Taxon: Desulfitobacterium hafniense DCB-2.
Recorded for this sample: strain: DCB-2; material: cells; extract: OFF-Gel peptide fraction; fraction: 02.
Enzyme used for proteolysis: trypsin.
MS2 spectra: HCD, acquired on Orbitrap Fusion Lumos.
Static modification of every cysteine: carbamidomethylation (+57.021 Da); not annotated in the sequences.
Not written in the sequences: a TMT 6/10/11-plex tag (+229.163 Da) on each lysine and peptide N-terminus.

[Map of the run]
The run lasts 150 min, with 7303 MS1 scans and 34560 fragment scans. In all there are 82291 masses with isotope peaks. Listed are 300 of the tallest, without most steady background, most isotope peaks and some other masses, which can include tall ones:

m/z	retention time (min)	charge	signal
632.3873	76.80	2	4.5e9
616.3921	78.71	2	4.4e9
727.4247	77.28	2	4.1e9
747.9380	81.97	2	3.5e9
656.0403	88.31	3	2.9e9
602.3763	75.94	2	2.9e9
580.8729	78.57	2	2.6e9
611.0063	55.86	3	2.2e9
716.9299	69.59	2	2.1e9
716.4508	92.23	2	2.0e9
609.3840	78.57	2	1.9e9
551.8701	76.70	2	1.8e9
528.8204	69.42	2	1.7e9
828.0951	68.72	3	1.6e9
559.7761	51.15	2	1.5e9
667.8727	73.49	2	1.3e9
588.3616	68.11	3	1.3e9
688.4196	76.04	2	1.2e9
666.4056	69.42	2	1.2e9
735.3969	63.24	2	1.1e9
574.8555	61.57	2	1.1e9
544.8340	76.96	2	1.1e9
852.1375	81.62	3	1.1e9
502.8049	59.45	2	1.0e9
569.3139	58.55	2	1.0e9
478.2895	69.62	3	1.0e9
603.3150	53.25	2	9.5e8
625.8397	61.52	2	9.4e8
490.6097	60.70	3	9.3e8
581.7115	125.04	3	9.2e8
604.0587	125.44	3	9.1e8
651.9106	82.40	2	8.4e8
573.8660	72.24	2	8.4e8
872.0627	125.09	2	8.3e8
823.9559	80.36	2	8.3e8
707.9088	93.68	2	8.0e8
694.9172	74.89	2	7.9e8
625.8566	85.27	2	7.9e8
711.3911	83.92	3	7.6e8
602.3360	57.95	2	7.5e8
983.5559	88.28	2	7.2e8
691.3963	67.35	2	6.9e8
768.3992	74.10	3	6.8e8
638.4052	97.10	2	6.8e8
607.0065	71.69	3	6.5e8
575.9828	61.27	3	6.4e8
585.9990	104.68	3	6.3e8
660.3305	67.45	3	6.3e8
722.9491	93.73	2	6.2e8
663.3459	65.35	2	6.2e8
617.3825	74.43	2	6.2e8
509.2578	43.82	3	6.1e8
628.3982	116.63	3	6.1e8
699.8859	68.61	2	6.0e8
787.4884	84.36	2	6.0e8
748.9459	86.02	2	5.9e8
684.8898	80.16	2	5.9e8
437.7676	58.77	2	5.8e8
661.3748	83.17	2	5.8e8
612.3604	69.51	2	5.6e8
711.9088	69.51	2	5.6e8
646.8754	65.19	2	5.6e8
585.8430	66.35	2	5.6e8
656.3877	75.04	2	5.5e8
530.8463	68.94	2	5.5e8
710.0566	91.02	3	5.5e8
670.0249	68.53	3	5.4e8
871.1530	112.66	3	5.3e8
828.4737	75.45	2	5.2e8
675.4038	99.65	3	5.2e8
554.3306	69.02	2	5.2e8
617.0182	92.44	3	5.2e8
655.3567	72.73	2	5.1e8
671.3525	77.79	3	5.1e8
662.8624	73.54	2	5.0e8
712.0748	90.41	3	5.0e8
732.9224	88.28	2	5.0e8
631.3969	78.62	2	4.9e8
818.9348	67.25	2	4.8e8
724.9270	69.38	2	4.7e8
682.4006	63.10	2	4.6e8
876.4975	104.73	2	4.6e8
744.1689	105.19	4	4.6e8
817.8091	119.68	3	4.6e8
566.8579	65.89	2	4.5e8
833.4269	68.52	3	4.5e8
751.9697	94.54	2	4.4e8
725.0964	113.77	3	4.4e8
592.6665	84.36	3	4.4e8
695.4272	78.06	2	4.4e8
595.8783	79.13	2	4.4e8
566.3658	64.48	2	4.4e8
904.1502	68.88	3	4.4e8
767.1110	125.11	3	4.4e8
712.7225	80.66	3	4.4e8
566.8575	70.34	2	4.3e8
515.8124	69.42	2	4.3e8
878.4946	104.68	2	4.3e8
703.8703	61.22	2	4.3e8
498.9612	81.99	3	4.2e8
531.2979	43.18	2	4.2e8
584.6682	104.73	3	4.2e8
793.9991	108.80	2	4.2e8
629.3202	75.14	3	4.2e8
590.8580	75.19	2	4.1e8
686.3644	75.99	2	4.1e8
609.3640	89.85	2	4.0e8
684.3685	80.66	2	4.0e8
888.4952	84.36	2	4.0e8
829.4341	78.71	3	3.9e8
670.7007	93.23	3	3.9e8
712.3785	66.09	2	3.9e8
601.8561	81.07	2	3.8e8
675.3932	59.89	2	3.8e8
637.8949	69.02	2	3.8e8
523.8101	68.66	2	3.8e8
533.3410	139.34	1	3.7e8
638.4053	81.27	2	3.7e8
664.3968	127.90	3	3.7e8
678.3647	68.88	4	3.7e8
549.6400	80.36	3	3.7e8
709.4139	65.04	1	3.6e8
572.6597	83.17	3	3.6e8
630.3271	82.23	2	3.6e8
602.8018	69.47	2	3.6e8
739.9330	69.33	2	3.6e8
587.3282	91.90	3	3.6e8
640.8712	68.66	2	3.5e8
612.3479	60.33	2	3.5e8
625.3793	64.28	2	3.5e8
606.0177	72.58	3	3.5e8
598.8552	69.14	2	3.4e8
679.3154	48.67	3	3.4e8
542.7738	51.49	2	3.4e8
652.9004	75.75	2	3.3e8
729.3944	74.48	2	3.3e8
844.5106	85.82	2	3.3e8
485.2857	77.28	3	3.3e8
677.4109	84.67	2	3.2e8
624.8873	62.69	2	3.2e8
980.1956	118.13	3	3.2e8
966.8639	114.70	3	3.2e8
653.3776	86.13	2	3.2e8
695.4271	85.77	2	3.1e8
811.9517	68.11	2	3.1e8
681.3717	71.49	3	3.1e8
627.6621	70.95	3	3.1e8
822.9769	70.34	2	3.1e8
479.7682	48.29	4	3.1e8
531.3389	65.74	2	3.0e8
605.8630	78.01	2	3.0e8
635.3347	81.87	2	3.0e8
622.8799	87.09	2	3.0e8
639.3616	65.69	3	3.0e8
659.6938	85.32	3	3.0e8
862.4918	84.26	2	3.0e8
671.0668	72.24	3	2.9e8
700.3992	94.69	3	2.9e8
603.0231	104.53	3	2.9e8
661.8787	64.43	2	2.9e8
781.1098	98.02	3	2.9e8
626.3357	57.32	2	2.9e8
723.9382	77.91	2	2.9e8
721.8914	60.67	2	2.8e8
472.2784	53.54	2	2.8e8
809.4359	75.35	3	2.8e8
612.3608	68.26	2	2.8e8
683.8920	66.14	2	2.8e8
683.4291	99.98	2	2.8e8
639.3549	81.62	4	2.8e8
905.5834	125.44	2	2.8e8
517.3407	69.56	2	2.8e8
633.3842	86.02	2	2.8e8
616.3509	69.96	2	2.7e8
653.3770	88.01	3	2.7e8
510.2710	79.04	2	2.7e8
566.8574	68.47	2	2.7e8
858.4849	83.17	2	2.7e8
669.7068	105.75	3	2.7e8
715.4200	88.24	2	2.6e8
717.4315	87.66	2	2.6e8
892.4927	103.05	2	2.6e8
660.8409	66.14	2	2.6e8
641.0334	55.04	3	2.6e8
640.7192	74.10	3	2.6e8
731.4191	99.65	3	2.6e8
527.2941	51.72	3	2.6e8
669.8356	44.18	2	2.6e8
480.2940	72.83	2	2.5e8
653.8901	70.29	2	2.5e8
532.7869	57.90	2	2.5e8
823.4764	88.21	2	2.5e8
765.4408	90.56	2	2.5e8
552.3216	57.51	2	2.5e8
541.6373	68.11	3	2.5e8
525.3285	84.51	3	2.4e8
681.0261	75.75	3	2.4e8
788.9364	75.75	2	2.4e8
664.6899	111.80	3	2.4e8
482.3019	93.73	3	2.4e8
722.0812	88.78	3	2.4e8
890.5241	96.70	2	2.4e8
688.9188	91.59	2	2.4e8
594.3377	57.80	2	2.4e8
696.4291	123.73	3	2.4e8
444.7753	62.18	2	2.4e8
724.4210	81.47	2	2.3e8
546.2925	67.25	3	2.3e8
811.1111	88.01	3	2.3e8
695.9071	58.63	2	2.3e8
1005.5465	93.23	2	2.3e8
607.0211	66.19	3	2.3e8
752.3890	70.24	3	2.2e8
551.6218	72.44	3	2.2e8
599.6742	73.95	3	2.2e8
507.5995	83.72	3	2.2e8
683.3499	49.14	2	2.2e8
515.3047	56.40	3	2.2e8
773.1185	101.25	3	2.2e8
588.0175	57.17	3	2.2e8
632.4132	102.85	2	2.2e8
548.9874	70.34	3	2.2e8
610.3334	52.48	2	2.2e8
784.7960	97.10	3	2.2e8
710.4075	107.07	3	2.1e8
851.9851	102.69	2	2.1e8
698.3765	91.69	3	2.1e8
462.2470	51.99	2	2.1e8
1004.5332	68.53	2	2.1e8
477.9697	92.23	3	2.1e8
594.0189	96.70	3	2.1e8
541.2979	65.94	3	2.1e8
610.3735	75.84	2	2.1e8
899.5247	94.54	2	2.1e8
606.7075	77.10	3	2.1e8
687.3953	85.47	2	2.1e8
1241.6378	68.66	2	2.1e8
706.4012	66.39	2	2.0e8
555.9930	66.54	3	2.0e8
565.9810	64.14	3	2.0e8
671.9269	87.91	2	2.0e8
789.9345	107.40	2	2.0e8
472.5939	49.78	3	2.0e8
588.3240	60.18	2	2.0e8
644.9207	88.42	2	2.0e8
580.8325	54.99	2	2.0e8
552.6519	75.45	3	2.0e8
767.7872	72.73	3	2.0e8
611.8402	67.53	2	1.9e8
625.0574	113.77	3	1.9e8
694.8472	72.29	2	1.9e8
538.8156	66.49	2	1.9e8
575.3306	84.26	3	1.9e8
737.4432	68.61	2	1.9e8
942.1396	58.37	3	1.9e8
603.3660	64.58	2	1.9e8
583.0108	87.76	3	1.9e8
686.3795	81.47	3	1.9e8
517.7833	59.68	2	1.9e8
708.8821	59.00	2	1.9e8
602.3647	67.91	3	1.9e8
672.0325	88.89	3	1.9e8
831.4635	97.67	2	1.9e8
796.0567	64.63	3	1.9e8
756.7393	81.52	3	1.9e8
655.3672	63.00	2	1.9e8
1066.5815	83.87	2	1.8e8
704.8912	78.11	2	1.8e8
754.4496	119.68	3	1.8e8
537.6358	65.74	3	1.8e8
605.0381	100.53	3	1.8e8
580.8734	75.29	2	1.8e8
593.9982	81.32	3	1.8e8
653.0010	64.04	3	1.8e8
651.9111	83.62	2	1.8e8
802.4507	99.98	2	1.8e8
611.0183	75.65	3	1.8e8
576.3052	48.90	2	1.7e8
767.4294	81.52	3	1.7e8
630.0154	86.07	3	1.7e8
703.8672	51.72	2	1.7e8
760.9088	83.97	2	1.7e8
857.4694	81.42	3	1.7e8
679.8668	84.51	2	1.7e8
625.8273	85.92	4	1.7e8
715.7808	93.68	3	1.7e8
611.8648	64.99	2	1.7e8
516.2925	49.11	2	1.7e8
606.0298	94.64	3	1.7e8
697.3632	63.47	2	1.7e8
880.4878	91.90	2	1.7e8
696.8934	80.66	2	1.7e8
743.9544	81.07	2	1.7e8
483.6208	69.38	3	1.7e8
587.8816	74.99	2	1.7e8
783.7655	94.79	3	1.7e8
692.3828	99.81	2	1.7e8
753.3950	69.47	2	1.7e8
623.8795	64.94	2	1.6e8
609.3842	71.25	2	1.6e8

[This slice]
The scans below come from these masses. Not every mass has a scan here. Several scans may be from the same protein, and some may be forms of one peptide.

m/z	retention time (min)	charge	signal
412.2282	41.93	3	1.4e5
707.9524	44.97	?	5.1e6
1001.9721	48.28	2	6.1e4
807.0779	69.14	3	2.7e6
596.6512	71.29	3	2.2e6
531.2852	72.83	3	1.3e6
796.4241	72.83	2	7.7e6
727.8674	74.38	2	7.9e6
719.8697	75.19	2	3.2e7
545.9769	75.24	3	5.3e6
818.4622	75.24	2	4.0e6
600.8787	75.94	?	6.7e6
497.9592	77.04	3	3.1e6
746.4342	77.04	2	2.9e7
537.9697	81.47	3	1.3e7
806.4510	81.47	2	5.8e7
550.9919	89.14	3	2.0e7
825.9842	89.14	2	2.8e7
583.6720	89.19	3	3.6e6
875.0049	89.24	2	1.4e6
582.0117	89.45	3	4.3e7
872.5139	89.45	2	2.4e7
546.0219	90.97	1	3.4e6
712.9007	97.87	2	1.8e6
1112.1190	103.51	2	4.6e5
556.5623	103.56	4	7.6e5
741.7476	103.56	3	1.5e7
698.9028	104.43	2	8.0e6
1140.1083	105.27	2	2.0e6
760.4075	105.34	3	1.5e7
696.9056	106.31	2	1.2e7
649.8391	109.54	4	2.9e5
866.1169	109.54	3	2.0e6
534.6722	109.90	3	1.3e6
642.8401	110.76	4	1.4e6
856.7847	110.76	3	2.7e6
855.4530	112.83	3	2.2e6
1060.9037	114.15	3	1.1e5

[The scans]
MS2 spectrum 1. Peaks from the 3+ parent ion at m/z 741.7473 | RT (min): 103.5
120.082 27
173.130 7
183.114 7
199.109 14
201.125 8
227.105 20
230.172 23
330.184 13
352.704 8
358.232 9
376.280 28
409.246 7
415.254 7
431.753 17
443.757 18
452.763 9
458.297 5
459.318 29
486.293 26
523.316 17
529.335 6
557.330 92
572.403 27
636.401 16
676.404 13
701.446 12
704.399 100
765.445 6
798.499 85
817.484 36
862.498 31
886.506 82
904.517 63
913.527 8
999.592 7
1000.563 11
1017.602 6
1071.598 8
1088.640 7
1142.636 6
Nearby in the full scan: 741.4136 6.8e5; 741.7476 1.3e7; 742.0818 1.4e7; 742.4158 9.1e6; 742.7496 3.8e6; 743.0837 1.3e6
Top candidate: QGAAFLSIAASDPELM(ox)K, 99%
Protein: Peptidase M29 aminopeptidase II (Dhaf_2902, B8FYK2)
What each peak is: 704.40 is b5 | 557.33 is b4 | 798.50 is y5-CH4SO | 886.51 is b7-H2O | 904.52 is b7 | 817.48 is b6 | 862.50 is y5 | 459.32 is y2-CH4SO | 376.28 is y1 | 572.40 is y3-CH4SO | 120.08 is imm. F | 486.29 is b3 | 230.17 is intact tag | 227.11 is internal PE | 431.75 is y5^2 | 523.32 is y2 | 636.40 is y3 | 199.11 is internal PE-CO | 676.40 is a5 | 701.45 is y4-CH4SO | 1000.56 is y7-CH4SO | 358.23 is b1 | 913.53 is y6-CH4SO | 1071.60 is y8-CH4SO | 201.13 is internal LS | 999.59 is b8-H2O | 1088.64 is b9 | 415.25 is b2 | 173.13 is internal LS-CO | 183.11 is internal LS-H2O | 1017.60 is b8 | 529.34 is a4 | 765.45 is y4 | 1142.64 is y9-CH4SO | 458.30 is a3

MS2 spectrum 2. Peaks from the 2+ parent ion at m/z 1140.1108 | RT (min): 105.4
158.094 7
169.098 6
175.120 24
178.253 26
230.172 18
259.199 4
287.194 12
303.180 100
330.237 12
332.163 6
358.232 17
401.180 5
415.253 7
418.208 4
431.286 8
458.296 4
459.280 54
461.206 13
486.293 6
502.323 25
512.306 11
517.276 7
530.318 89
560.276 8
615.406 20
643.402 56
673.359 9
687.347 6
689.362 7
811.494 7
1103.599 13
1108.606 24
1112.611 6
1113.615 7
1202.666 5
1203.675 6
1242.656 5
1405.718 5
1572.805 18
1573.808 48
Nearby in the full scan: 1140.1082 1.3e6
Top candidate: GATALPAYEVLQM(ox)ATVDGAR, 99%
Protein: 5-methylthioadenosine/S-adenosylhomocysteine deaminase (mtaD, B8FRL9)
What each peak is: 303.18 is y3 | 530.32 is b4 | 643.40 is b5 | 459.28 is b3 | 502.32 is a4 | 175.12 is y1 | 615.41 is a5 | 230.17 is intact tag | 1572.81 is y15-CH4SO | 358.23 is b2 | 1103.60 is b9 | 461.21 is internal PAYE | 287.19 is b1 | 330.24 is a2 | 512.31 is b4-H2O | 673.36 is internal PAYEVL | 431.29 is a3 | 560.28 is internal PAYEV | 517.28 is y5 | 811.49 is b7 | 1113.62 is y11-CH4SO M+1 | 689.36 is y7 | 158.09 is y1-NH3 | 1112.61 is y11-CH4SO | 169.10 is internal PA | 332.16 is internal PAY | 1203.68 is b10 M+1 | 1202.67 is b10 | 401.18 is y4-NH3 | 418.21 is y4 | 259.20 is a1

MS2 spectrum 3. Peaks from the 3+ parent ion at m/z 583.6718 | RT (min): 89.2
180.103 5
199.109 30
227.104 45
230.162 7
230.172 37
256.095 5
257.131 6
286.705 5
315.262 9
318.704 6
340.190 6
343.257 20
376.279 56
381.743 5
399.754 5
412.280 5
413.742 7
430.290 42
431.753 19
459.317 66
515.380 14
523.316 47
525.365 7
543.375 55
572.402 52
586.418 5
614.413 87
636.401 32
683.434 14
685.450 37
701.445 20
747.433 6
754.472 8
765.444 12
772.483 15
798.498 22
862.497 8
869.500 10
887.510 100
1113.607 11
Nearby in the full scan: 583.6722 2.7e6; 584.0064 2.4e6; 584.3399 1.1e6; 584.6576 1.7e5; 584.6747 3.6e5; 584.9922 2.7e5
Against scan 1, this peptide measures about 474.23 Da lighter. Shared peaks include scan 1's y1, y2, y3, y4, y5 and y5^2. Moved by the same mass: scan 1's b6 to 343.26 (b1 here), b7 to 430.29 (b2 here), b8 to 543.38 (b3 here), b9 to 614.41 (b4 here).
Top candidate: LSIAASDPELM(ox)K, 99%
Protein: Peptidase M29 aminopeptidase II (Dhaf_2902, B8FYK2)
What each peak is: 887.51 is b7 | 614.41 is b4 | 459.32 is y2-CH4SO | 376.28 is y1 | 543.38 is b3 | 572.40 is y3-CH4SO | 523.32 is y2 | 227.10 is internal PE | 430.29 is b2 | 230.17 is intact tag | 685.45 is b5 | 636.40 is y3 | 199.11 is internal PE-CO | 798.50 is y5-CH4SO | 343.26 is b1 | 701.45 is y4-CH4SO | 431.75 is y5^2 | 772.48 is b6 | 515.38 is a3 | 765.44 is y4 | 1113.61 is b9 | 869.50 is b7-H2O | 315.26 is a1 | 862.50 is y5 | 754.47 is b6-H2O | 525.37 is b3-H2O | 318.70 is y3^2 | 340.19 is internal PEL | 747.43 is y4-H2O | 399.75 is y5-CH4SO^2 | 286.71 is y3-CH4SO^2 | 412.28 is b2-H2O | 586.42 is a4

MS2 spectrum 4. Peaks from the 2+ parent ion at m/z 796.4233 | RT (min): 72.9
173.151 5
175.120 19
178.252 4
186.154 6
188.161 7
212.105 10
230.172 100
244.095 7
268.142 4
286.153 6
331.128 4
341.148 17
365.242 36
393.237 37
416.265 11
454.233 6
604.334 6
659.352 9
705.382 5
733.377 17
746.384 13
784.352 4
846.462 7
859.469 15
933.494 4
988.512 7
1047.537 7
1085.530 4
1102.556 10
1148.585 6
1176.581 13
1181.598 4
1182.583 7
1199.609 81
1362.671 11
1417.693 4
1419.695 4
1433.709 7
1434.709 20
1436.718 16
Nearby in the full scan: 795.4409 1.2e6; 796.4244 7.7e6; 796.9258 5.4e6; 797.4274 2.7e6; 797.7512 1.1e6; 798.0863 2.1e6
Top candidate: YPNELSGGELQR, 99%
Protein: ABC transporter related (Dhaf_1275, B8G214)
What each peak is: 230.17 is intact tag | 1199.61 is y11 | 393.24 is b1 | 365.24 is a1 | 175.12 is y1 | 341.15 is internal PNE | 733.38 is b4 | 859.47 is y8 | 1176.58 is b9 | 746.38 is y7 | 416.27 is y3 | 1102.56 is y10 | 212.11 is internal PN | 659.35 is y6 | 1182.58 is y11-NH3 | 846.46 is b5 | 1047.54 is b8 | 988.51 is y9 | 244.10 is internal NE | 454.23 is internal PNEL | 1148.59 is a9 | 286.15 is y2-NH3 | 604.33 is b3 | 705.38 is a4 | 1181.60 is y11-H2O | 331.13 is internal SGGE | 1085.53 is y10-NH3 | 933.49 is b6

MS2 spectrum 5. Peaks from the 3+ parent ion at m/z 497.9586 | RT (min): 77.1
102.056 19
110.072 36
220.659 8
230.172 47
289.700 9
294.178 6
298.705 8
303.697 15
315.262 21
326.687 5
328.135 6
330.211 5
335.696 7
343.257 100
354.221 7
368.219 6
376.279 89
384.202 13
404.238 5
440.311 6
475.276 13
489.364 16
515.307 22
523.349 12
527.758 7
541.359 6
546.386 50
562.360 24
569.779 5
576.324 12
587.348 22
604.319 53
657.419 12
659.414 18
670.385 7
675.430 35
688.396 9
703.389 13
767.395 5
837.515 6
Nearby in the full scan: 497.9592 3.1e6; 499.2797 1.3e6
Top candidate: IPM(ox)TEEGLK, 99%
Protein: Probable transaldolase (tal, B8FZ81)
What each peak is: 343.26 is b1 | 376.28 is y1 | 546.39 is y3 | 230.17 is intact tag | 675.43 is y4 | 587.35 is b3 | 315.26 is a1 | 102.06 is imm. E | 489.36 is y2 | 523.35 is b3-CH4SO | 657.42 is y4-H2O | 688.40 is b4 | 670.39 is b4-H2O | 440.31 is b2

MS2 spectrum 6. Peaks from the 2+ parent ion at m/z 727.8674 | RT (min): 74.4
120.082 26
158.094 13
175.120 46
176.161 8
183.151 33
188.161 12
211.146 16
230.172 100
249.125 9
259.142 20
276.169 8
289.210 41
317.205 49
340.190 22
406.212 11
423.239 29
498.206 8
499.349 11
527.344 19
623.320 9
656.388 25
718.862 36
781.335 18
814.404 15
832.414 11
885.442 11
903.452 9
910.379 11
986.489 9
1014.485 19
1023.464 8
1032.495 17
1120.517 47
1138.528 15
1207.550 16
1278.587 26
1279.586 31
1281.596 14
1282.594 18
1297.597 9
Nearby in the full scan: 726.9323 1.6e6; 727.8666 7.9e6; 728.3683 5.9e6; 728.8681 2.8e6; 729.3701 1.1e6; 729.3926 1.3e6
Top candidate: no reliable match

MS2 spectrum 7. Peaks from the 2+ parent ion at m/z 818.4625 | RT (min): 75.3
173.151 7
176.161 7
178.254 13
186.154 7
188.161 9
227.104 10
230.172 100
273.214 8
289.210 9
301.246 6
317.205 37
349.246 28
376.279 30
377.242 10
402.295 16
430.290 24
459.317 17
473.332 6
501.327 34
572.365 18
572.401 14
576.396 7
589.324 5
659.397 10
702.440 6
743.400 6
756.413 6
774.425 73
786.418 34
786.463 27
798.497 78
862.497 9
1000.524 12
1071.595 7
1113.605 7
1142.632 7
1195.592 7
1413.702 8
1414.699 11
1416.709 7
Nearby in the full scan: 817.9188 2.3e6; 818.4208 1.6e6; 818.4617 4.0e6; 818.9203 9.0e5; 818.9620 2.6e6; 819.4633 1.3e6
Compared with scan 3, the neutral mass is about 113.08 Da lighter. Shared peaks include scan 3's y1 and y5. Moved by the same mass: scan 3's b2 to 317.21 (b1 here), b3 to 430.29 (b2 here), b4 to 501.33 (b3 here), b5 to 572.37 (b4 here), b6 to 659.40 (b5 here).
Top candidate: SIAASDPELM(ox)K, 99%
Protein: Peptidase M29 aminopeptidase II (Dhaf_2902, B8FYK2)
What each peak is: 230.17 is intact tag | 798.50 is y5-CH4SO | 774.43 is b6 | 317.21 is b1 | 501.33 is b3 | 376.28 is y1 | 786.46 is precursor-CH4SO^2 | 430.29 is b2 | 572.37 is b4 | 459.32 is y2-CH4SO | 402.30 is a2 | 572.40 is y3-CH4SO | 1000.52 is b8 | 659.40 is b5 | 289.21 is a1 | 862.50 is y5 | 1113.61 is b9 | 1071.60 is y8-CH4SO | 1142.63 is y9-CH4SO | 473.33 is a3 | 756.41 is b6-H2O

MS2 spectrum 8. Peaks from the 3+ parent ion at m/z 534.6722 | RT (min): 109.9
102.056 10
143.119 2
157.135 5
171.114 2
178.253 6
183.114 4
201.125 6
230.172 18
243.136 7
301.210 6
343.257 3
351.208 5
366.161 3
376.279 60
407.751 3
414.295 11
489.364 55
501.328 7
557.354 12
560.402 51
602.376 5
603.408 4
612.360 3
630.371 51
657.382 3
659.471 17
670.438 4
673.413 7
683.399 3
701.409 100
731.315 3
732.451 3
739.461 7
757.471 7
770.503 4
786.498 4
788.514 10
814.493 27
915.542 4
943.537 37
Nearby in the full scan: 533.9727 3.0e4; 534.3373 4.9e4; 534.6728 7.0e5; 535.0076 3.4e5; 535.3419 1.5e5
Top candidate: LVDISLENLK, 99%
Protein: GCN5-related N-acetyltransferase (Dhaf_2531, B8FUE4)
What each peak is: 376.28 is y1 | 489.36 is y2 | 230.17 is intact tag | 557.35 is b3 | 102.06 is imm. E | 739.46 is b5-H2O | 757.47 is b5 | 603.41 is y3 | 670.44 is b4 | 915.54 is y6-NH3 | 732.45 is y4 | 343.26 is b1

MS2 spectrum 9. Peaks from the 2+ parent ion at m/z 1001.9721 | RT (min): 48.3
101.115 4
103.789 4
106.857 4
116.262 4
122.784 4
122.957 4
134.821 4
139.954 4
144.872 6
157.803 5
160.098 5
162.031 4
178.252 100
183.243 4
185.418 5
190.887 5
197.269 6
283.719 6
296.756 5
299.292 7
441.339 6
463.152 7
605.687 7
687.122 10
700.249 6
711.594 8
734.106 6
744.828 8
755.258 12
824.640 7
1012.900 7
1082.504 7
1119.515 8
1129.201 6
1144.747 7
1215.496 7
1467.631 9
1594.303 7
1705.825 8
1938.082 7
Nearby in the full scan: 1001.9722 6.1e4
Top candidate: no reliable match

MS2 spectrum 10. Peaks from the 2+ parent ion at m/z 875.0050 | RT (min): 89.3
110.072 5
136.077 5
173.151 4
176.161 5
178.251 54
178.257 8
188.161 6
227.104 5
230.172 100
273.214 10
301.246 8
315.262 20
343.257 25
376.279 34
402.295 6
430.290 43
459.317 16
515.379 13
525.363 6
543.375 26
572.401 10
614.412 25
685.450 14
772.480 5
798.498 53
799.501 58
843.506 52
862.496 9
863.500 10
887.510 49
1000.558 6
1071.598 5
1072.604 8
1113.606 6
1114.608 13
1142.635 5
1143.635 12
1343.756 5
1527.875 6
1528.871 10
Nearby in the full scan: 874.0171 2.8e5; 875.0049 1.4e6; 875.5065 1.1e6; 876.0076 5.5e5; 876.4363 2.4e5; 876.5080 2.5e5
The same neutral mass as scan 3, at another charge and at about the same time. Shared peaks include scan 3's b3, b4, b5, b6, b7, b9, y1 and y5.
Top candidate: LSIAASDPELM(ox)K, 98%
Protein: Peptidase M29 aminopeptidase II (Dhaf_2902, B8FYK2)
What each peak is: 230.17 is intact tag | 798.50 is y5-CH4SO | 887.51 is b7 | 430.29 is b2 | 376.28 is y1 | 543.38 is b3 | 343.26 is b1 | 614.41 is b4 | 315.26 is a1 | 459.32 is y2-CH4SO | 685.45 is b5 | 515.38 is a3 | 572.40 is y3-CH4SO | 862.50 is y5 | 402.30 is a2 | 1113.61 is b9 | 1000.56 is y7-CH4SO | 525.36 is b3-H2O | 772.48 is b6 | 1071.60 is y8-CH4SO | 1142.64 is y9-CH4SO

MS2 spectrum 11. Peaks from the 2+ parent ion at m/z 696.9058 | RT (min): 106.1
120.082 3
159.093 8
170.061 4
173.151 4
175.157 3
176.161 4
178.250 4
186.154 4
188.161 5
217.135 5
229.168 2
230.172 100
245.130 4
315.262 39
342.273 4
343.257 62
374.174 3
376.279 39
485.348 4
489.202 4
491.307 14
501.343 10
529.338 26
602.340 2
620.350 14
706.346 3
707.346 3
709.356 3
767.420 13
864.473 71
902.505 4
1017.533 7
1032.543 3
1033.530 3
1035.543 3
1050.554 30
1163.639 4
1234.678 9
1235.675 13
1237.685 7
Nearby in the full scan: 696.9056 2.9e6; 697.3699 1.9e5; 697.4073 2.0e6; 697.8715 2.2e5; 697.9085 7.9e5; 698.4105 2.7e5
Top candidate: IWPFEDK, 99%
Protein: 5-methylthioadenosine/S-adenosylhomocysteine deaminase (mtaD, B8FRL9)
What each peak is: 230.17 is intact tag | 864.47 is y5 | 343.26 is b1 | 315.26 is a1 | 376.28 is y1 | 1050.55 is y6 | 529.34 is b2 | 620.35 is y3 | 491.31 is y2 | 767.42 is y4 | 501.34 is a2 | 159.09 is imm. W | 1017.53 is b6 | 217.14 is internal PF-CO | 489.20 is internal PFED | 902.51 is b5 | 245.13 is internal PF | 1033.53 is y6-NH3 | 120.08 is imm. F | 1032.54 is y6-H2O | 374.17 is internal PFE | 602.34 is y3-H2O

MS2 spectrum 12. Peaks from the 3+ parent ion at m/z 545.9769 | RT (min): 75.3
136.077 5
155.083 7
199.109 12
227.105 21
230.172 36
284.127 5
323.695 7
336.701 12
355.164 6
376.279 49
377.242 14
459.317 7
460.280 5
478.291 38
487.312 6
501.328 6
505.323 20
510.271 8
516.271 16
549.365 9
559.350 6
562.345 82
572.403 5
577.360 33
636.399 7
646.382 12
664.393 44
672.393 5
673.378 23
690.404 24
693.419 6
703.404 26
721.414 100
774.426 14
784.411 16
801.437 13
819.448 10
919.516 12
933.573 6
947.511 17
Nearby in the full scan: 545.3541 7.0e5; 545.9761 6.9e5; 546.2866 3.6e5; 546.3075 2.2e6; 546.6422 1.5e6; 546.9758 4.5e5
Top candidate: SIAASDPELM(ox)K, 30%
Protein: Peptidase M29 aminopeptidase II (Dhaf_2902, B8FYK2), if the peptide is right
What each peak is: 376.28 is y1 | 230.17 is intact tag | 774.43 is b6 | 636.40 is y3 | 501.33 is b3

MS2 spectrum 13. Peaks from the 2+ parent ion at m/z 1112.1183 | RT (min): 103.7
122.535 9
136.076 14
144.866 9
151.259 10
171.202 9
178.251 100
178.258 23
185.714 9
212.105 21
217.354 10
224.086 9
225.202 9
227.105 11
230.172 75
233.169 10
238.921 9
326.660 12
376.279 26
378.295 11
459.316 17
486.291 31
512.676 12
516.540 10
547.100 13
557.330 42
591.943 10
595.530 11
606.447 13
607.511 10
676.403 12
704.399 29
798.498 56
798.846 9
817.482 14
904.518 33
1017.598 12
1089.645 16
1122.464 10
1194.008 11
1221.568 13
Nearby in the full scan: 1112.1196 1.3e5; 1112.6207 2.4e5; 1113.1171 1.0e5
Same neutral mass as scan 1, at another charge and at about the same time. Shared peaks include that scan's b3, b4, b5, b6, b7, b8 and y1.
Top candidate: QGAAFLSIAASDPELM(ox)K, 90%
Protein: Peptidase M29 aminopeptidase II (Dhaf_2902, B8FYK2)
What each peak is: 230.17 is intact tag | 798.50 is y5-CH4SO | 557.33 is b4 | 904.52 is b7 | 486.29 is b3 | 704.40 is b5 | 376.28 is y1 | 459.32 is y2-CH4SO | 817.48 is b6 | 676.40 is a5 | 1017.60 is b8

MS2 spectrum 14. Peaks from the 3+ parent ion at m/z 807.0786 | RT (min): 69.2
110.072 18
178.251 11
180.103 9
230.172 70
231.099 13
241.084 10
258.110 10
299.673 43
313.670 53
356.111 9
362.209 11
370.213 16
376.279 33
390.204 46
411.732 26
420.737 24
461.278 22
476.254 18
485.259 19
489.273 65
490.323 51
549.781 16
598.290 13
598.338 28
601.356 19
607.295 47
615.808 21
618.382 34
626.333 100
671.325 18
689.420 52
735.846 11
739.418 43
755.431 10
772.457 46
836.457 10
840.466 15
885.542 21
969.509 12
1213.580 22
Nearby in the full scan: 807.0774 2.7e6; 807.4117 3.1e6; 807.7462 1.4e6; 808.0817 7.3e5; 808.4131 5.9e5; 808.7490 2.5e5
Top candidate: CVHLTEEDQEIM(ox)AQNK, 99%
Protein: 5-methylthioadenosine/S-adenosylhomocysteine deaminase (mtaD, B8FRL9)
What each peak is: 626.33 is b3 | 230.17 is intact tag | 489.27 is b2 | 313.67 is b3^2 | 689.42 is y4 | 490.32 is y2 | 607.30 is b8^2 | 772.46 is y5-CH4SO | 390.20 is b1 | 739.42 is b4 | 618.38 is y3 | 376.28 is y1 | 598.34 is a3 | 411.73 is b5-H2O^2 | 420.74 is b5^2 | 1213.58 is b8 | 461.28 is a2 | 885.54 is y6-CH4SO | 601.36 is y3-NH3 | 485.26 is b6^2 | 110.07 is imm. H | 476.25 is b6-H2O^2 | 671.33 is b9^2 | 549.78 is b7^2 | 370.21 is b4^2 | 840.47 is b5 | 598.29 is b8-H2O^2 | 231.10 is internal TE | 969.51 is b6 | 735.85 is b10^2 | 362.21 is a1 | 836.46 is y5 | 258.11 is internal QE

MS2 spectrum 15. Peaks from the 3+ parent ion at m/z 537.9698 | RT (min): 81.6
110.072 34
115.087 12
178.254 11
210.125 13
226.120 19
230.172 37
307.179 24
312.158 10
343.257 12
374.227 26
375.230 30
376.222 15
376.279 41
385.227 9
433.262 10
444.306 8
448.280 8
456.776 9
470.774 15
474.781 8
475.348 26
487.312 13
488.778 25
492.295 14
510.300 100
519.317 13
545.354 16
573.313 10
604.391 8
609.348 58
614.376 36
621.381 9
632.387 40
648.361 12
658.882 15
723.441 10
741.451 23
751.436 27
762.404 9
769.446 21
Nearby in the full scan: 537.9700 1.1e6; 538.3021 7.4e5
Top candidate: AFAENM(ox)DLVK, 90%
Protein: 5-methylthioadenosine/S-adenosylhomocysteine deaminase (mtaD, B8FRL9)
What each peak is: 376.28 is y1 | 230.17 is intact tag | 475.35 is y2 | 519.32 is b3 | 648.36 is b4 | 762.40 is b5 | 448.28 is b2

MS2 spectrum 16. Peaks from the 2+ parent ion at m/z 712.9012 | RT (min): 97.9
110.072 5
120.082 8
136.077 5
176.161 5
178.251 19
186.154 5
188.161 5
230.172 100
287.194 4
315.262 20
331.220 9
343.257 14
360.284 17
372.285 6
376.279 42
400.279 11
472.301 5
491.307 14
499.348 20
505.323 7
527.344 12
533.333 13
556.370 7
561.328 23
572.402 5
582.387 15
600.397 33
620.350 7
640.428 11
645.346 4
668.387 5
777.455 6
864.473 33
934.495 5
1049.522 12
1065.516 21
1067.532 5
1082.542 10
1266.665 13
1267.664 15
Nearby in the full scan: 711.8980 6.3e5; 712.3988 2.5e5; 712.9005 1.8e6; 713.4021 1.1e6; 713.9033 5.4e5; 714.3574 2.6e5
Compared with scan 11, this peptide measures about 31.99 Da heavier. Recurring here: that scan's b1, y1, y2, y3 and y5. Moved by the same mass: scan 11's b2 to 561.33, b5 to 934.50, b6 to 1049.52, y6 to 1082.54.
Top candidate: IW(diox)PFEDK, 90%
Protein: 5-methylthioadenosine/S-adenosylhomocysteine deaminase (mtaD, B8FRL9)
What each peak is: 230.17 is intact tag | 376.28 is y1 | 864.47 is y5 | 561.33 is b2 | 1065.52 is y6-NH3 | 315.26 is a1 | 343.26 is b1 | 491.31 is y2 | 533.33 is a2 | 1049.52 is b6 | 1082.54 is y6 | 120.08 is imm. F | 620.35 is y3 | 934.50 is b5

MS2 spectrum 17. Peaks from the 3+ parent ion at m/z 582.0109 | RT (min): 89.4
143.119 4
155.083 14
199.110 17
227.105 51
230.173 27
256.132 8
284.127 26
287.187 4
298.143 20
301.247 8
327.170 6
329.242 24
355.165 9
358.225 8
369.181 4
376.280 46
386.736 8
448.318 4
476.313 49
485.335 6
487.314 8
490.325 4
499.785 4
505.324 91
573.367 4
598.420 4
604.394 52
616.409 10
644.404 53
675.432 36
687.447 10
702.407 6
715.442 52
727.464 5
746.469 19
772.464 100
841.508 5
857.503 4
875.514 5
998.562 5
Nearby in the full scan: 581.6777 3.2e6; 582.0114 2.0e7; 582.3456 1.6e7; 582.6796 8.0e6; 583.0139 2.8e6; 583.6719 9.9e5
Top candidate: VFPAAGPEAAVEK, 99%
Protein: Peptidase M29 aminopeptidase II (Dhaf_2902, B8FYK2)
What each peak is: 772.46 is b6 | 505.32 is y2 | 644.40 is b4 | 715.44 is b5 | 604.39 is y3 | 227.11 is internal PE | 476.31 is b2 | 376.28 is y1 | 675.43 is y4 | 230.17 is intact tag | 284.13 is internal GPE | 329.24 is b1 | 298.14 is internal PEA | 746.47 is y5 | 199.11 is internal PE-CO | 155.08 is internal GP | 687.45 is a5 | 616.41 is a4 | 355.17 is internal AGPE | 487.31 is y2-H2O | 301.25 is a1 | 998.56 is b8 | 875.51 is y6 | 573.37 is b3 | 369.18 is internal PEAA | 448.32 is a2 | 857.50 is y6-H2O

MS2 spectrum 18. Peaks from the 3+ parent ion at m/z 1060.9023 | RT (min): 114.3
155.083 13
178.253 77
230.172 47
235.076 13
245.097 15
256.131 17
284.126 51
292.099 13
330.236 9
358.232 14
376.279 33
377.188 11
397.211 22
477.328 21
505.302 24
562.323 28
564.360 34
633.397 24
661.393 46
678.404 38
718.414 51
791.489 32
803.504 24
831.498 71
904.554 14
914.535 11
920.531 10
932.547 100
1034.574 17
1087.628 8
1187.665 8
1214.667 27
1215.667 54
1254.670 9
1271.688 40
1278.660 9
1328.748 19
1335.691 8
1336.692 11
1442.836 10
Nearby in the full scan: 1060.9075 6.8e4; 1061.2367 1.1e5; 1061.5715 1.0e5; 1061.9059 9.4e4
Top candidate: QFGVGLTPGEIISM(ox)GIGPM(ox)NELNSTK, 99%
Protein: Beta-lactamase domain protein (Dhaf_1748, B8FPY0)
What each peak is: 932.55 is b7 | 831.50 is b6 | 1215.67 is b10 | 718.41 is b5 | 284.13 is internal PGE | 230.17 is intact tag | 661.39 is b4 | 1271.69 is y10-CH4SO | 678.40 is y4 | 564.36 is y3 | 376.28 is y1 | 791.49 is y5 | 562.32 is b3 | 1214.67 is y9-CH4SO | 505.30 is b2 | 803.50 is a6 | 633.40 is a4 | 397.21 is internal PGEI | 477.33 is y2 | 1328.75 is b11 | 256.13 is internal TPG | 1034.57 is y7 | 245.10 is internal PM(ox) | 358.23 is b1 | 904.55 is a7 | 292.10 is internal SM(ox)G | 155.08 is internal PG | 235.08 is internal SM(ox) | 1336.69 is y10 M+1 | 914.54 is b7-H2O | 920.53 is y6 | 1278.66 is y9 | 330.24 is a1 | 1187.67 is a10 | 1335.69 is y10

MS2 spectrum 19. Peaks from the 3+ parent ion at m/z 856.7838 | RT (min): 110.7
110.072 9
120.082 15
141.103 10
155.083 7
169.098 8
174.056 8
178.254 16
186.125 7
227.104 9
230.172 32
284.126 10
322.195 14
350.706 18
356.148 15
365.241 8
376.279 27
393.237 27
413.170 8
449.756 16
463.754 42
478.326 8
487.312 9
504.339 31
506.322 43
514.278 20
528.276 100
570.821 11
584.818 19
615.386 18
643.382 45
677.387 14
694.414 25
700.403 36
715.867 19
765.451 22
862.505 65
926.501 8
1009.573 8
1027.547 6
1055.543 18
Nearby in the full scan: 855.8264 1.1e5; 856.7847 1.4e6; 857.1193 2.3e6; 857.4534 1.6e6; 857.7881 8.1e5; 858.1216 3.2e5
Top candidate: YLHGPEEIFDEFPAW(kyn)QK, 90%
Protein: Peptidase M29 aminopeptidase II (Dhaf_2902, B8FYK2)
What each peak is: 528.28 is b7^2 | 862.51 is y5 | 643.38 is b3 | 506.32 is b2 | 463.75 is b6^2 | 700.40 is b4 | 230.17 is intact tag | 504.34 is y2 | 376.28 is y1 | 393.24 is b1 | 694.41 is y3 | 765.45 is y4 | 715.87 is b10^2 | 584.82 is b8^2 | 350.71 is b4^2 | 1055.54 is b7 | 615.39 is a3 | 120.08 is imm. F | 356.15 is internal PEE | 677.39 is y3-NH3 | 322.20 is b3^2 | 141.10 is internal PA-CO | 284.13 is internal GPE | 227.10 is internal PE | 110.07 is imm. H | 487.31 is y2-NH3 | 365.24 is a1 | 1009.57 is y6 | 169.10 is internal PA | 413.17 is internal GPEE | 478.33 is a2 | 926.50 is b6 | 155.08 is internal GP | 1027.55 is a7

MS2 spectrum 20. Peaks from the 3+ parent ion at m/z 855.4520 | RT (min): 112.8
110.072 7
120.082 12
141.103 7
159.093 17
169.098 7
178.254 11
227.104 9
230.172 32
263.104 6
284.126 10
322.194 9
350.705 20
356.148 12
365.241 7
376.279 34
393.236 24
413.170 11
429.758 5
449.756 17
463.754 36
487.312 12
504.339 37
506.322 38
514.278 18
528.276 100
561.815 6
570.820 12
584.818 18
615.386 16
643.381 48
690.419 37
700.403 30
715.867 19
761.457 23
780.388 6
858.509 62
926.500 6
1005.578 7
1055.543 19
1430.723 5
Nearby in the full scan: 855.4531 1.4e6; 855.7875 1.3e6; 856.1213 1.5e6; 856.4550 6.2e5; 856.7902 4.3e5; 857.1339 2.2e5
Against scan 19, the neutral mass is about 4.00 Da lighter. Recurring here: that scan's b6, b6^2, b7, b7^2, b8^2, b10^2, y1 and y2. Shifted by that mass: that scan's y3 to 690.42, y4 to 761.46, y5 to 858.51, y6 to 1005.58.
Top candidate: YLHGPEEIFDEFPAWQK, 99%
Protein: Peptidase M29 aminopeptidase II (Dhaf_2902, B8FYK2)
What each peak is: 528.28 is b7^2 | 858.51 is y5 | 643.38 is b3 | 506.32 is b2 | 504.34 is y2 | 690.42 is y3 | 463.75 is b6^2 | 376.28 is y1 | 230.17 is intact tag | 700.40 is b4 | 393.24 is b1 | 761.46 is y4 | 350.71 is b4^2 | 715.87 is b10^2 | 1055.54 is b7 | 584.82 is b8^2 | 159.09 is imm. W | 615.39 is a3 | 120.08 is imm. F | 356.15 is internal PEE | 487.31 is y2-NH3 | 413.17 is internal GPEE | 284.13 is internal GPE | 322.19 is b3^2 | 227.10 is internal PE | 1005.58 is y6 | 141.10 is internal PA-CO | 365.24 is a1 | 169.10 is internal PA | 110.07 is imm. H | 926.50 is b6 | 780.39 is b11^2 | 263.10 is internal FD | 1430.72 is b10 | 429.76 is y5^2

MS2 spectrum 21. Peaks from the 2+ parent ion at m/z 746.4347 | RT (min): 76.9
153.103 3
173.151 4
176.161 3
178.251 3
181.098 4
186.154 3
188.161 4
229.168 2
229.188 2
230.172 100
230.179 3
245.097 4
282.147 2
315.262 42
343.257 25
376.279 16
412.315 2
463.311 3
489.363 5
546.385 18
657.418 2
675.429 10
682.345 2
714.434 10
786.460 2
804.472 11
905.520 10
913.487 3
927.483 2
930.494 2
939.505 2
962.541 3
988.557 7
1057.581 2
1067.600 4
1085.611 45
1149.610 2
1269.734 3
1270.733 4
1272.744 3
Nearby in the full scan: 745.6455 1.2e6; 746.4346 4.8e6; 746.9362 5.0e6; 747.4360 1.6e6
The same neutral mass as scan 5, at another charge and at about the same time. The peaks in common include that scan's b1, y1, y2, y3 and y4.
Top candidate: IPM(ox)TEEGLK, 99%
Protein: Probable transaldolase (tal, B8FZ81)
What each peak is: 230.17 is intact tag | 1085.61 is y8-CH4SO | 315.26 is a1 | 343.26 is b1 | 546.39 is y3 | 376.28 is y1 | 804.47 is y5 | 675.43 is y4 | 714.43 is precursor-CH4SO^2 | 905.52 is y6 | 988.56 is y7-CH4SO | 489.36 is y2 | 786.46 is y5-H2O | 412.32 is a2 | 1149.61 is y8 | 657.42 is y4-H2O | 939.51 is b7-CH4SO

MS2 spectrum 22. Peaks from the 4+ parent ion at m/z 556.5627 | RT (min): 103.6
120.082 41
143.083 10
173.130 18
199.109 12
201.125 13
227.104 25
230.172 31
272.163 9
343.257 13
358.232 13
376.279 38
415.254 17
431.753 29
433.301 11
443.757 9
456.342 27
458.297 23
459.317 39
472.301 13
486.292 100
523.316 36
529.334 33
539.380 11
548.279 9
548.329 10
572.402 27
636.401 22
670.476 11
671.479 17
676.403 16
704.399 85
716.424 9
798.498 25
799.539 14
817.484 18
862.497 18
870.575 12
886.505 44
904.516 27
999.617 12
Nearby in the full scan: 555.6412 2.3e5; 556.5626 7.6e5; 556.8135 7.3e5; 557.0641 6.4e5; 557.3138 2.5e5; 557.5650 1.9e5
Same neutral mass as scan 13, at another charge and at about the same time. Shared peaks include that scan's b3, b5, b6, b7 and y1.
Top candidate: QGAAFLSIAASDPELM(ox)K, 99%
Protein: Peptidase M29 aminopeptidase II (Dhaf_2902, B8FYK2)
What each peak is: 486.29 is b3 | 704.40 is b5 | 886.51 is b7-H2O | 120.08 is imm. F | 459.32 is y2-CH4SO | 376.28 is y1 | 523.32 is y2 | 230.17 is intact tag | 431.75 is y5^2 | 904.52 is b7 | 572.40 is y3-CH4SO | 798.50 is y5-CH4SO | 227.10 is internal PE | 458.30 is a3 | 636.40 is y3 | 173.13 is internal LS-CO | 862.50 is y5 | 817.48 is b6 | 415.25 is b2 | 676.40 is a5 | 358.23 is b1 | 201.13 is internal LS | 199.11 is internal PE-CO | 143.08 is internal AA | 272.16 is internal SIA

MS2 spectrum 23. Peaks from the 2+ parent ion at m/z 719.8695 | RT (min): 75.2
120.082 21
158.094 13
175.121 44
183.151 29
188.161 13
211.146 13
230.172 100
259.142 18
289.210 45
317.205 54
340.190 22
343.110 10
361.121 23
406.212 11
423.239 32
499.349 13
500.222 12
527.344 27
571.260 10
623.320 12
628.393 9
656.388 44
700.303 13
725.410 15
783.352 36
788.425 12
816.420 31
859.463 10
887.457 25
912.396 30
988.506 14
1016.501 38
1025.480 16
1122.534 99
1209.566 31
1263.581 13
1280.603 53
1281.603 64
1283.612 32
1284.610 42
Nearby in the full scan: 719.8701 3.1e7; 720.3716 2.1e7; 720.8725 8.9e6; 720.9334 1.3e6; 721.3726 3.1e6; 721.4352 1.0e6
Top candidate: SPIECAEFTR, 99%
Protein: Peptidase M29 aminopeptidase II (Dhaf_2902, B8FYK2)
What each peak is: 230.17 is intact tag | 1122.53 is y9 | 317.21 is b1 | 289.21 is a1 | 175.12 is y1 | 656.39 is b4 | 1016.50 is b7 | 783.35 is y6 | 423.24 is y3 | 816.42 is b5 | 912.40 is y7 | 183.15 is internal PI-CO | 527.34 is b3 | 887.46 is b6 | 361.12 is internal ECA | 340.19 is internal PIE | 120.08 is imm. F | 259.14 is y2-NH3 | 1025.48 is y8 | 988.51 is a7 | 211.15 is internal PI | 158.09 is y1-NH3 | 700.30 is internal PIECAE | 499.35 is a3 | 500.22 is internal PIEC | 623.32 is y5 | 788.43 is a5 | 406.21 is y3-NH3 | 343.11 is internal ECA-H2O | 571.26 is internal PIECA | 859.46 is a6 | 628.39 is a4

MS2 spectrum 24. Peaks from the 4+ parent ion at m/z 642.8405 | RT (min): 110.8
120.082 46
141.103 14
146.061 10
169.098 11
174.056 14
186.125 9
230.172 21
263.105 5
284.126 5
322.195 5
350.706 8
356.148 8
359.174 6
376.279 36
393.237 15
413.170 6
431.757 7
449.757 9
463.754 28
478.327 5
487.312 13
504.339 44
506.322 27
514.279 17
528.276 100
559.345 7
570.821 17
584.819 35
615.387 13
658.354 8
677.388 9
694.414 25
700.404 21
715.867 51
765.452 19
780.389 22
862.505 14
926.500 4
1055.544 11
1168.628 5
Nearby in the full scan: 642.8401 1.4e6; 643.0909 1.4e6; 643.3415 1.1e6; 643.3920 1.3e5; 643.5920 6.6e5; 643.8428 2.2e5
Same neutral mass as scan 19, at another charge and at about the same time. Shared peaks include that scan's b7^2, b8^2, b10^2, y1, y2, y3, y4 and y5.
Top candidate: YLHGPEEIFDEFPAW(kyn)QK, 90%
Protein: Peptidase M29 aminopeptidase II (Dhaf_2902, B8FYK2)
What each peak is: 528.28 is b7^2 | 715.87 is b10^2 | 120.08 is imm. F | 504.34 is y2 | 376.28 is y1 | 584.82 is b8^2 | 463.75 is b6^2 | 506.32 is b2 | 694.41 is y3 | 780.39 is b11^2 | 230.17 is intact tag | 700.40 is b4 | 765.45 is y4 | 393.24 is b1 | 862.51 is y5 | 141.10 is internal PA-CO | 615.39 is a3 | 487.31 is y2-NH3 | 169.10 is internal PA | 1055.54 is b7 | 677.39 is y3-NH3 | 350.71 is b4^2 | 356.15 is internal PEE | 658.35 is b9^2 | 431.76 is y5^2 | 359.17 is internal PAW(kyn) | 413.17 is internal GPEE | 1168.63 is b8 | 284.13 is internal GPE | 263.11 is internal FD | 478.33 is a2 | 322.20 is b3^2 | 926.50 is b6

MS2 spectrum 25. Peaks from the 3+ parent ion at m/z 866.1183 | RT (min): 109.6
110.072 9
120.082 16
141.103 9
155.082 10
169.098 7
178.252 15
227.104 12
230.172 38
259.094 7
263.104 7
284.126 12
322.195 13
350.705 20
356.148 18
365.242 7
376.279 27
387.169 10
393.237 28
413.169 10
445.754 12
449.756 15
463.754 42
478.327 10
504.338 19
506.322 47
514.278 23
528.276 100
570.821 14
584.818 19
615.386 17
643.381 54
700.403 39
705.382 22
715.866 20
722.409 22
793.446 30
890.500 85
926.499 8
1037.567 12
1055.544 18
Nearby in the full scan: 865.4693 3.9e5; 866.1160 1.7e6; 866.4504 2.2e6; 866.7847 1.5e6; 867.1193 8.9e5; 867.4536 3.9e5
Relative to scan 20, the neutral mass is about 32.00 Da heavier. Shared peaks include scan 20's b6, b6^2, b7, b7^2, b8^2, b10^2, y1 and y2. Moved by the same mass, divided by the ion's charge: that scan's y3 to 722.41, y4 to 793.45, y5 to 890.50, y5^2 to 445.75, y6 to 1037.57.
Top candidate: YLHGPEEIFDEFPAW(diox)QK, 90%
Protein: Peptidase M29 aminopeptidase II (Dhaf_2902, B8FYK2)
What each peak is: 528.28 is b7^2 | 890.50 is y5 | 643.38 is b3 | 506.32 is b2 | 463.75 is b6^2 | 700.40 is b4 | 230.17 is intact tag | 793.45 is y4 | 393.24 is b1 | 376.28 is y1 | 705.38 is y3-NH3 | 722.41 is y3 | 350.71 is b4^2 | 715.87 is b10^2 | 584.82 is b8^2 | 504.34 is y2 | 1055.54 is b7 | 356.15 is internal PEE | 615.39 is a3 | 120.08 is imm. F | 322.20 is b3^2 | 227.10 is internal PE | 284.13 is internal GPE | 445.75 is y5^2 | 1037.57 is y6 | 478.33 is a2 | 155.08 is internal GP | 413.17 is internal GPEE | 387.17 is internal PAW(diox) | 141.10 is internal PA-CO | 110.07 is imm. H | 926.50 is b6 | 169.10 is internal PA | 263.10 is internal FD | 365.24 is a1 | 259.09 is internal EE

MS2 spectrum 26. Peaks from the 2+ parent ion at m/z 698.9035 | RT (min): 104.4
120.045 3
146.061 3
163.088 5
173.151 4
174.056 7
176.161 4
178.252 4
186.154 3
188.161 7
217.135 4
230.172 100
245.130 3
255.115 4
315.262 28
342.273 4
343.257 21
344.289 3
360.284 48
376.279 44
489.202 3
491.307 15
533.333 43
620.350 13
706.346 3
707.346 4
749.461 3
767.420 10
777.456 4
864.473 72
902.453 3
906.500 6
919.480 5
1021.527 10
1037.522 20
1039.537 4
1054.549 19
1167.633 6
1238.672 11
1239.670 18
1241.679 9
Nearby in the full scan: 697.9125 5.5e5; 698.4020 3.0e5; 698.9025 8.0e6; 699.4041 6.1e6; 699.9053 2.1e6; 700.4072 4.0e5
Relative to scan 11, this peptide measures about 4.00 Da heavier. Shared peaks include that scan's b1, y1, y2, y3, y4 and y5. Shifted by that mass: that scan's b2 to 533.33, b5 to 906.50, b6 to 1021.53, y6 to 1054.55.
Top candidate: IW(kyn)PFEDK, 90%
Protein: 5-methylthioadenosine/S-adenosylhomocysteine deaminase (mtaD, B8FRL9)
What each peak is: 230.17 is intact tag | 864.47 is y5 | 376.28 is y1 | 533.33 is b2 | 315.26 is a1 | 343.26 is b1 | 1037.52 is y6-NH3 | 1054.55 is y6 | 491.31 is y2 | 620.35 is y3 | 1021.53 is b6 | 767.42 is y4 | 906.50 is b5 | 217.14 is internal PF-CO | 777.46 is b4 | 749.46 is a4 | 489.20 is internal PFED | 245.13 is internal PF

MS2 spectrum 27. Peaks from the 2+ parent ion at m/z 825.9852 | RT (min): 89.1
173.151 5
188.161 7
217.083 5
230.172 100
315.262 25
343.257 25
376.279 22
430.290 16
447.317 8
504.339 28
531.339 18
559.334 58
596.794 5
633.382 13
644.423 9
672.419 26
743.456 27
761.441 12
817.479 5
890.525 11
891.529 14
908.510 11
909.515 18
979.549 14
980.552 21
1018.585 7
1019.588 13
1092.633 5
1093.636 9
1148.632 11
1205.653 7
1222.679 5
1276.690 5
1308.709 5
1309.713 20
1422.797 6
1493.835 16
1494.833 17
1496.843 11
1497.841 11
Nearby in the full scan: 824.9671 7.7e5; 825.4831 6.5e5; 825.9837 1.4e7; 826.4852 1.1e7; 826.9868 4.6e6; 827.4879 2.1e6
Top candidate: ISEIAFQEGAK, 99%
Protein: Peptidase M29 aminopeptidase II (Dhaf_2902, B8FYK2)
What each peak is: 230.17 is intact tag | 559.33 is b3 | 504.34 is y3 | 743.46 is b5 | 672.42 is b4 | 343.26 is b1 | 315.26 is a1 | 376.28 is y1 | 531.34 is a3 | 430.29 is b2 | 979.55 is y7 | 633.38 is y4 | 761.44 is y5 | 908.51 is y6 | 890.53 is b6 | 644.42 is a4 | 447.32 is y2 | 1018.59 is b7 | 1308.71 is y10 | 217.08 is internal SE | 1092.63 is y8

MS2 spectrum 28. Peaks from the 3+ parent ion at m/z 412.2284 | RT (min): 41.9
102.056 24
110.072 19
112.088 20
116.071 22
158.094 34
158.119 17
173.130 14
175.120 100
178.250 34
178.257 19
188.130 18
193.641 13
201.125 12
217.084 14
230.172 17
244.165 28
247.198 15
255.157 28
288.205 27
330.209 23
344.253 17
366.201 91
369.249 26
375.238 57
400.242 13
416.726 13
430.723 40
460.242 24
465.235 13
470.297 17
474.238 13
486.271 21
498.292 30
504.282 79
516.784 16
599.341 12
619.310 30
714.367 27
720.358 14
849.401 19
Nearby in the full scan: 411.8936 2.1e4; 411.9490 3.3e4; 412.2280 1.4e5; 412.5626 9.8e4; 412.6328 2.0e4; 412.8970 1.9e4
Top candidate: RETDESLR, 99%
Protein: Transcriptional regulator, TetR family (Dhaf_3293, B8G2G1)
What each peak is: 175.12 is y1 | 366.20 is b4^2 | 504.28 is y4 | 375.24 is y3 | 430.72 is b5^2 | 158.09 is y1-NH3 | 619.31 is y5 | 498.29 is b2-NH3 | 714.37 is b4-NH3 | 288.21 is y2 | 102.06 is imm. E | 486.27 is y4-H2O | 112.09 is imm. R-NH3 | 849.40 is y7 | 230.17 is intact tag | 720.36 is y6 | 217.08 is internal TD | 173.13 is internal SL-CO | 474.24 is b6^2 | 193.64 is b1^2 | 465.24 is b6-H2O^2 | 201.13 is internal SL | 599.34 is b3-NH3

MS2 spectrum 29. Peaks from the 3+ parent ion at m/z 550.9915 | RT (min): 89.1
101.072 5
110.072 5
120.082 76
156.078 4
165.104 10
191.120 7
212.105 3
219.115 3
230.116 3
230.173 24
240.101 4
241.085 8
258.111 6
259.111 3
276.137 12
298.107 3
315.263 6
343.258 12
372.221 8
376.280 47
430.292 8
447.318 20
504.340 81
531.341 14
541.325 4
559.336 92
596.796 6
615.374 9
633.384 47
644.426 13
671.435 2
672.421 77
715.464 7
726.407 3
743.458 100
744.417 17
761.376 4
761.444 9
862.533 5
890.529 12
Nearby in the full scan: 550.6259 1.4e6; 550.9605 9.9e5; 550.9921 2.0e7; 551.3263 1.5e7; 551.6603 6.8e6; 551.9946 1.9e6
The same neutral mass as scan 27, in a different charge state and at about the same time. Shared peaks include that scan's b4, b5, b6, y1, y2, y3, y4 and y5.
Top candidate: ISEIAFQEGAK, 99%
Protein: Peptidase M29 aminopeptidase II (Dhaf_2902, B8FYK2)
What each peak is: 743.46 is b5 | 559.34 is b3 | 504.34 is y3 | 672.42 is b4 | 120.08 is imm. F | 376.28 is y1 | 633.38 is y4 | 230.17 is intact tag | 447.32 is y2 | 744.42 is y5-NH3 | 531.34 is a3 | 644.43 is a4 | 276.14 is internal FQ | 890.53 is b6 | 343.26 is b1 | 615.37 is y4-H2O | 761.44 is y5 | 430.29 is b2 | 372.22 is y5-H2O^2 | 191.12 is internal AF-CO | 715.46 is a5 | 258.11 is internal QE | 315.26 is a1 | 101.07 is imm. Q | 862.53 is a6 | 541.33 is b3-H2O | 240.10 is internal QE-H2O | 219.12 is internal AF | 230.12 is internal QE-CO

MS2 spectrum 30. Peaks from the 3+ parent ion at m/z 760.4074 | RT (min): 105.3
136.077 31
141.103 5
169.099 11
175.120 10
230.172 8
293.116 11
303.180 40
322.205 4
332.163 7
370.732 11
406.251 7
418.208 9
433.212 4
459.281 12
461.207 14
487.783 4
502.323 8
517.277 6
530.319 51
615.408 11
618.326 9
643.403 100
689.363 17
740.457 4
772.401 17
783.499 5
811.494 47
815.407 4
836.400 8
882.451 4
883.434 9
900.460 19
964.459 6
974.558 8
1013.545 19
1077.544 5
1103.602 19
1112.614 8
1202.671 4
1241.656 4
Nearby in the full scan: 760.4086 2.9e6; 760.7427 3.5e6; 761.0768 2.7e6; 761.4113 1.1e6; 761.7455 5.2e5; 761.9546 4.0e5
The same neutral mass as scan 2, at another charge and at about the same time. Shared peaks include scan 2's b7, b9, b10, y1, y3, y4, y5 and y7.
Top candidate: GATALPAYEVLQM(ox)ATVDGAR, 99%
Protein: 5-methylthioadenosine/S-adenosylhomocysteine deaminase (mtaD, B8FRL9)
What each peak is: 643.40 is b5 | 530.32 is b4 | 811.49 is b7 | 303.18 is y3 | 136.08 is imm. Y | 900.46 is y9-CH4SO | 1103.60 is b9 | 1013.55 is y10-CH4SO | 689.36 is y7 | 772.40 is y8-CH4SO | 461.21 is internal PAYE | 459.28 is b3 | 615.41 is a5 | 169.10 is internal PA | 293.12 is internal YE | 175.12 is y1 | 618.33 is y6 | 418.21 is y4 | 974.56 is b8 | 230.17 is intact tag | 836.40 is y8 | 502.32 is a4 | 1112.61 is y11-CH4SO | 332.16 is internal PAY | 517.28 is y5 | 964.46 is y9 | 783.50 is a7 | 141.10 is internal PA-CO | 1077.54 is y10 | 1202.67 is b10 | 1241.66 is y12-CH4SO | 740.46 is b6

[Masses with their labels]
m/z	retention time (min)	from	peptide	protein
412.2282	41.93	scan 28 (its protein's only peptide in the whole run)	RETDESLR	Transcriptional regulator, TetR family (B8G2G1) (rests on one peptide)
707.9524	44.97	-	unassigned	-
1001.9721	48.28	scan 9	unassigned	-
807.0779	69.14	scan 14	CVHLTEEDQEIM(ox)AQNK	mtaD
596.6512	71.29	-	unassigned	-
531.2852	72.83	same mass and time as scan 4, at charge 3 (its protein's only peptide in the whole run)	YPNELSGGELQR	ABC transporter related (B8G214) (rests on one peptide)
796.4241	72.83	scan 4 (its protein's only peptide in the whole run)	YPNELSGGELQR	ABC transporter related (B8G214) (rests on one peptide)
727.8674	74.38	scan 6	unassigned	-
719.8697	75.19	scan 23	SPIECAEFTR	Peptidase M29 aminopeptidase II (B8FYK2)
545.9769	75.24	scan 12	SIAASDPELM(ox)K (only a guess)	Peptidase M29 aminopeptidase II (B8FYK2), if the peptide is right
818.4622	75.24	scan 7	SIAASDPELM(ox)K	Peptidase M29 aminopeptidase II (B8FYK2)
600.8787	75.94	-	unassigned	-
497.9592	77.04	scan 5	IPM(ox)TEEGLK	tal
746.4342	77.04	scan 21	IPM(ox)TEEGLK	tal
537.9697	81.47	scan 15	AFAENM(ox)DLVK	mtaD
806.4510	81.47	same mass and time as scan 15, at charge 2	AFAENM(ox)DLVK	mtaD
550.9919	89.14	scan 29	ISEIAFQEGAK	Peptidase M29 aminopeptidase II (B8FYK2)
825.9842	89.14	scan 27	ISEIAFQEGAK	Peptidase M29 aminopeptidase II (B8FYK2)
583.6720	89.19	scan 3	LSIAASDPELM(ox)K	Peptidase M29 aminopeptidase II (B8FYK2)
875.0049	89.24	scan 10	LSIAASDPELM(ox)K	Peptidase M29 aminopeptidase II (B8FYK2)
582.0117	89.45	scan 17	VFPAAGPEAAVEK	Peptidase M29 aminopeptidase II (B8FYK2)
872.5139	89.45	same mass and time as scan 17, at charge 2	VFPAAGPEAAVEK	Peptidase M29 aminopeptidase II (B8FYK2)
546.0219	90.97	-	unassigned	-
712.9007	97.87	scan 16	IW(diox)PFEDK	mtaD
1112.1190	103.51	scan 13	QGAAFLSIAASDPELM(ox)K	Peptidase M29 aminopeptidase II (B8FYK2)
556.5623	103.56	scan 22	QGAAFLSIAASDPELM(ox)K	Peptidase M29 aminopeptidase II (B8FYK2)
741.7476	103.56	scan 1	QGAAFLSIAASDPELM(ox)K	Peptidase M29 aminopeptidase II (B8FYK2)
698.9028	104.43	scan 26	IW(kyn)PFEDK	mtaD
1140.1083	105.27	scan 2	GATALPAYEVLQM(ox)ATVDGAR	mtaD
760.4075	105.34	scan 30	GATALPAYEVLQM(ox)ATVDGAR	mtaD
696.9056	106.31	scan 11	IWPFEDK	mtaD
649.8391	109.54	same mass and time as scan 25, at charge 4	YLHGPEEIFDEFPAW(diox)QK	Peptidase M29 aminopeptidase II (B8FYK2)
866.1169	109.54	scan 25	YLHGPEEIFDEFPAW(diox)QK	Peptidase M29 aminopeptidase II (B8FYK2)
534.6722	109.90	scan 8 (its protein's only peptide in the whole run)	LVDISLENLK	GCN5-related N-acetyltransferase (B8FUE4) (rests on one peptide)
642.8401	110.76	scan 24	YLHGPEEIFDEFPAW(kyn)QK	Peptidase M29 aminopeptidase II (B8FYK2)
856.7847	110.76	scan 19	YLHGPEEIFDEFPAW(kyn)QK	Peptidase M29 aminopeptidase II (B8FYK2)
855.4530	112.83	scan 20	YLHGPEEIFDEFPAWQK	Peptidase M29 aminopeptidase II (B8FYK2)
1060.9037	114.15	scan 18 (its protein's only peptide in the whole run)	QFGVGLTPGEIISM(ox)GIGPM(ox)NELNSTK	Beta-lactamase domain protein (B8FPY0) (rests on one peptide)

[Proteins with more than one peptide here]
- Scans 1, 3, 7, 10, 13, 17, 19, 20, 22, 23, 24, 25, 27 and 29: 7 peptides of Peptidase M29 aminopeptidase II (Dhaf_2902, B8FYK2). These scans cover residues 30-39, 41-51, 67-83, 92-108 and 154-166 of its 409 residues. Scan 12 may belong here too.
- Scans 2, 11, 14, 15, 16, 26 and 30: 4 peptides of 5-methylthioadenosine/S-adenosylhomocysteine deaminase (mtaD, B8FRL9). These scans cover residues 91-97, 159-168, 250-265 and 326-345 of its 431 residues.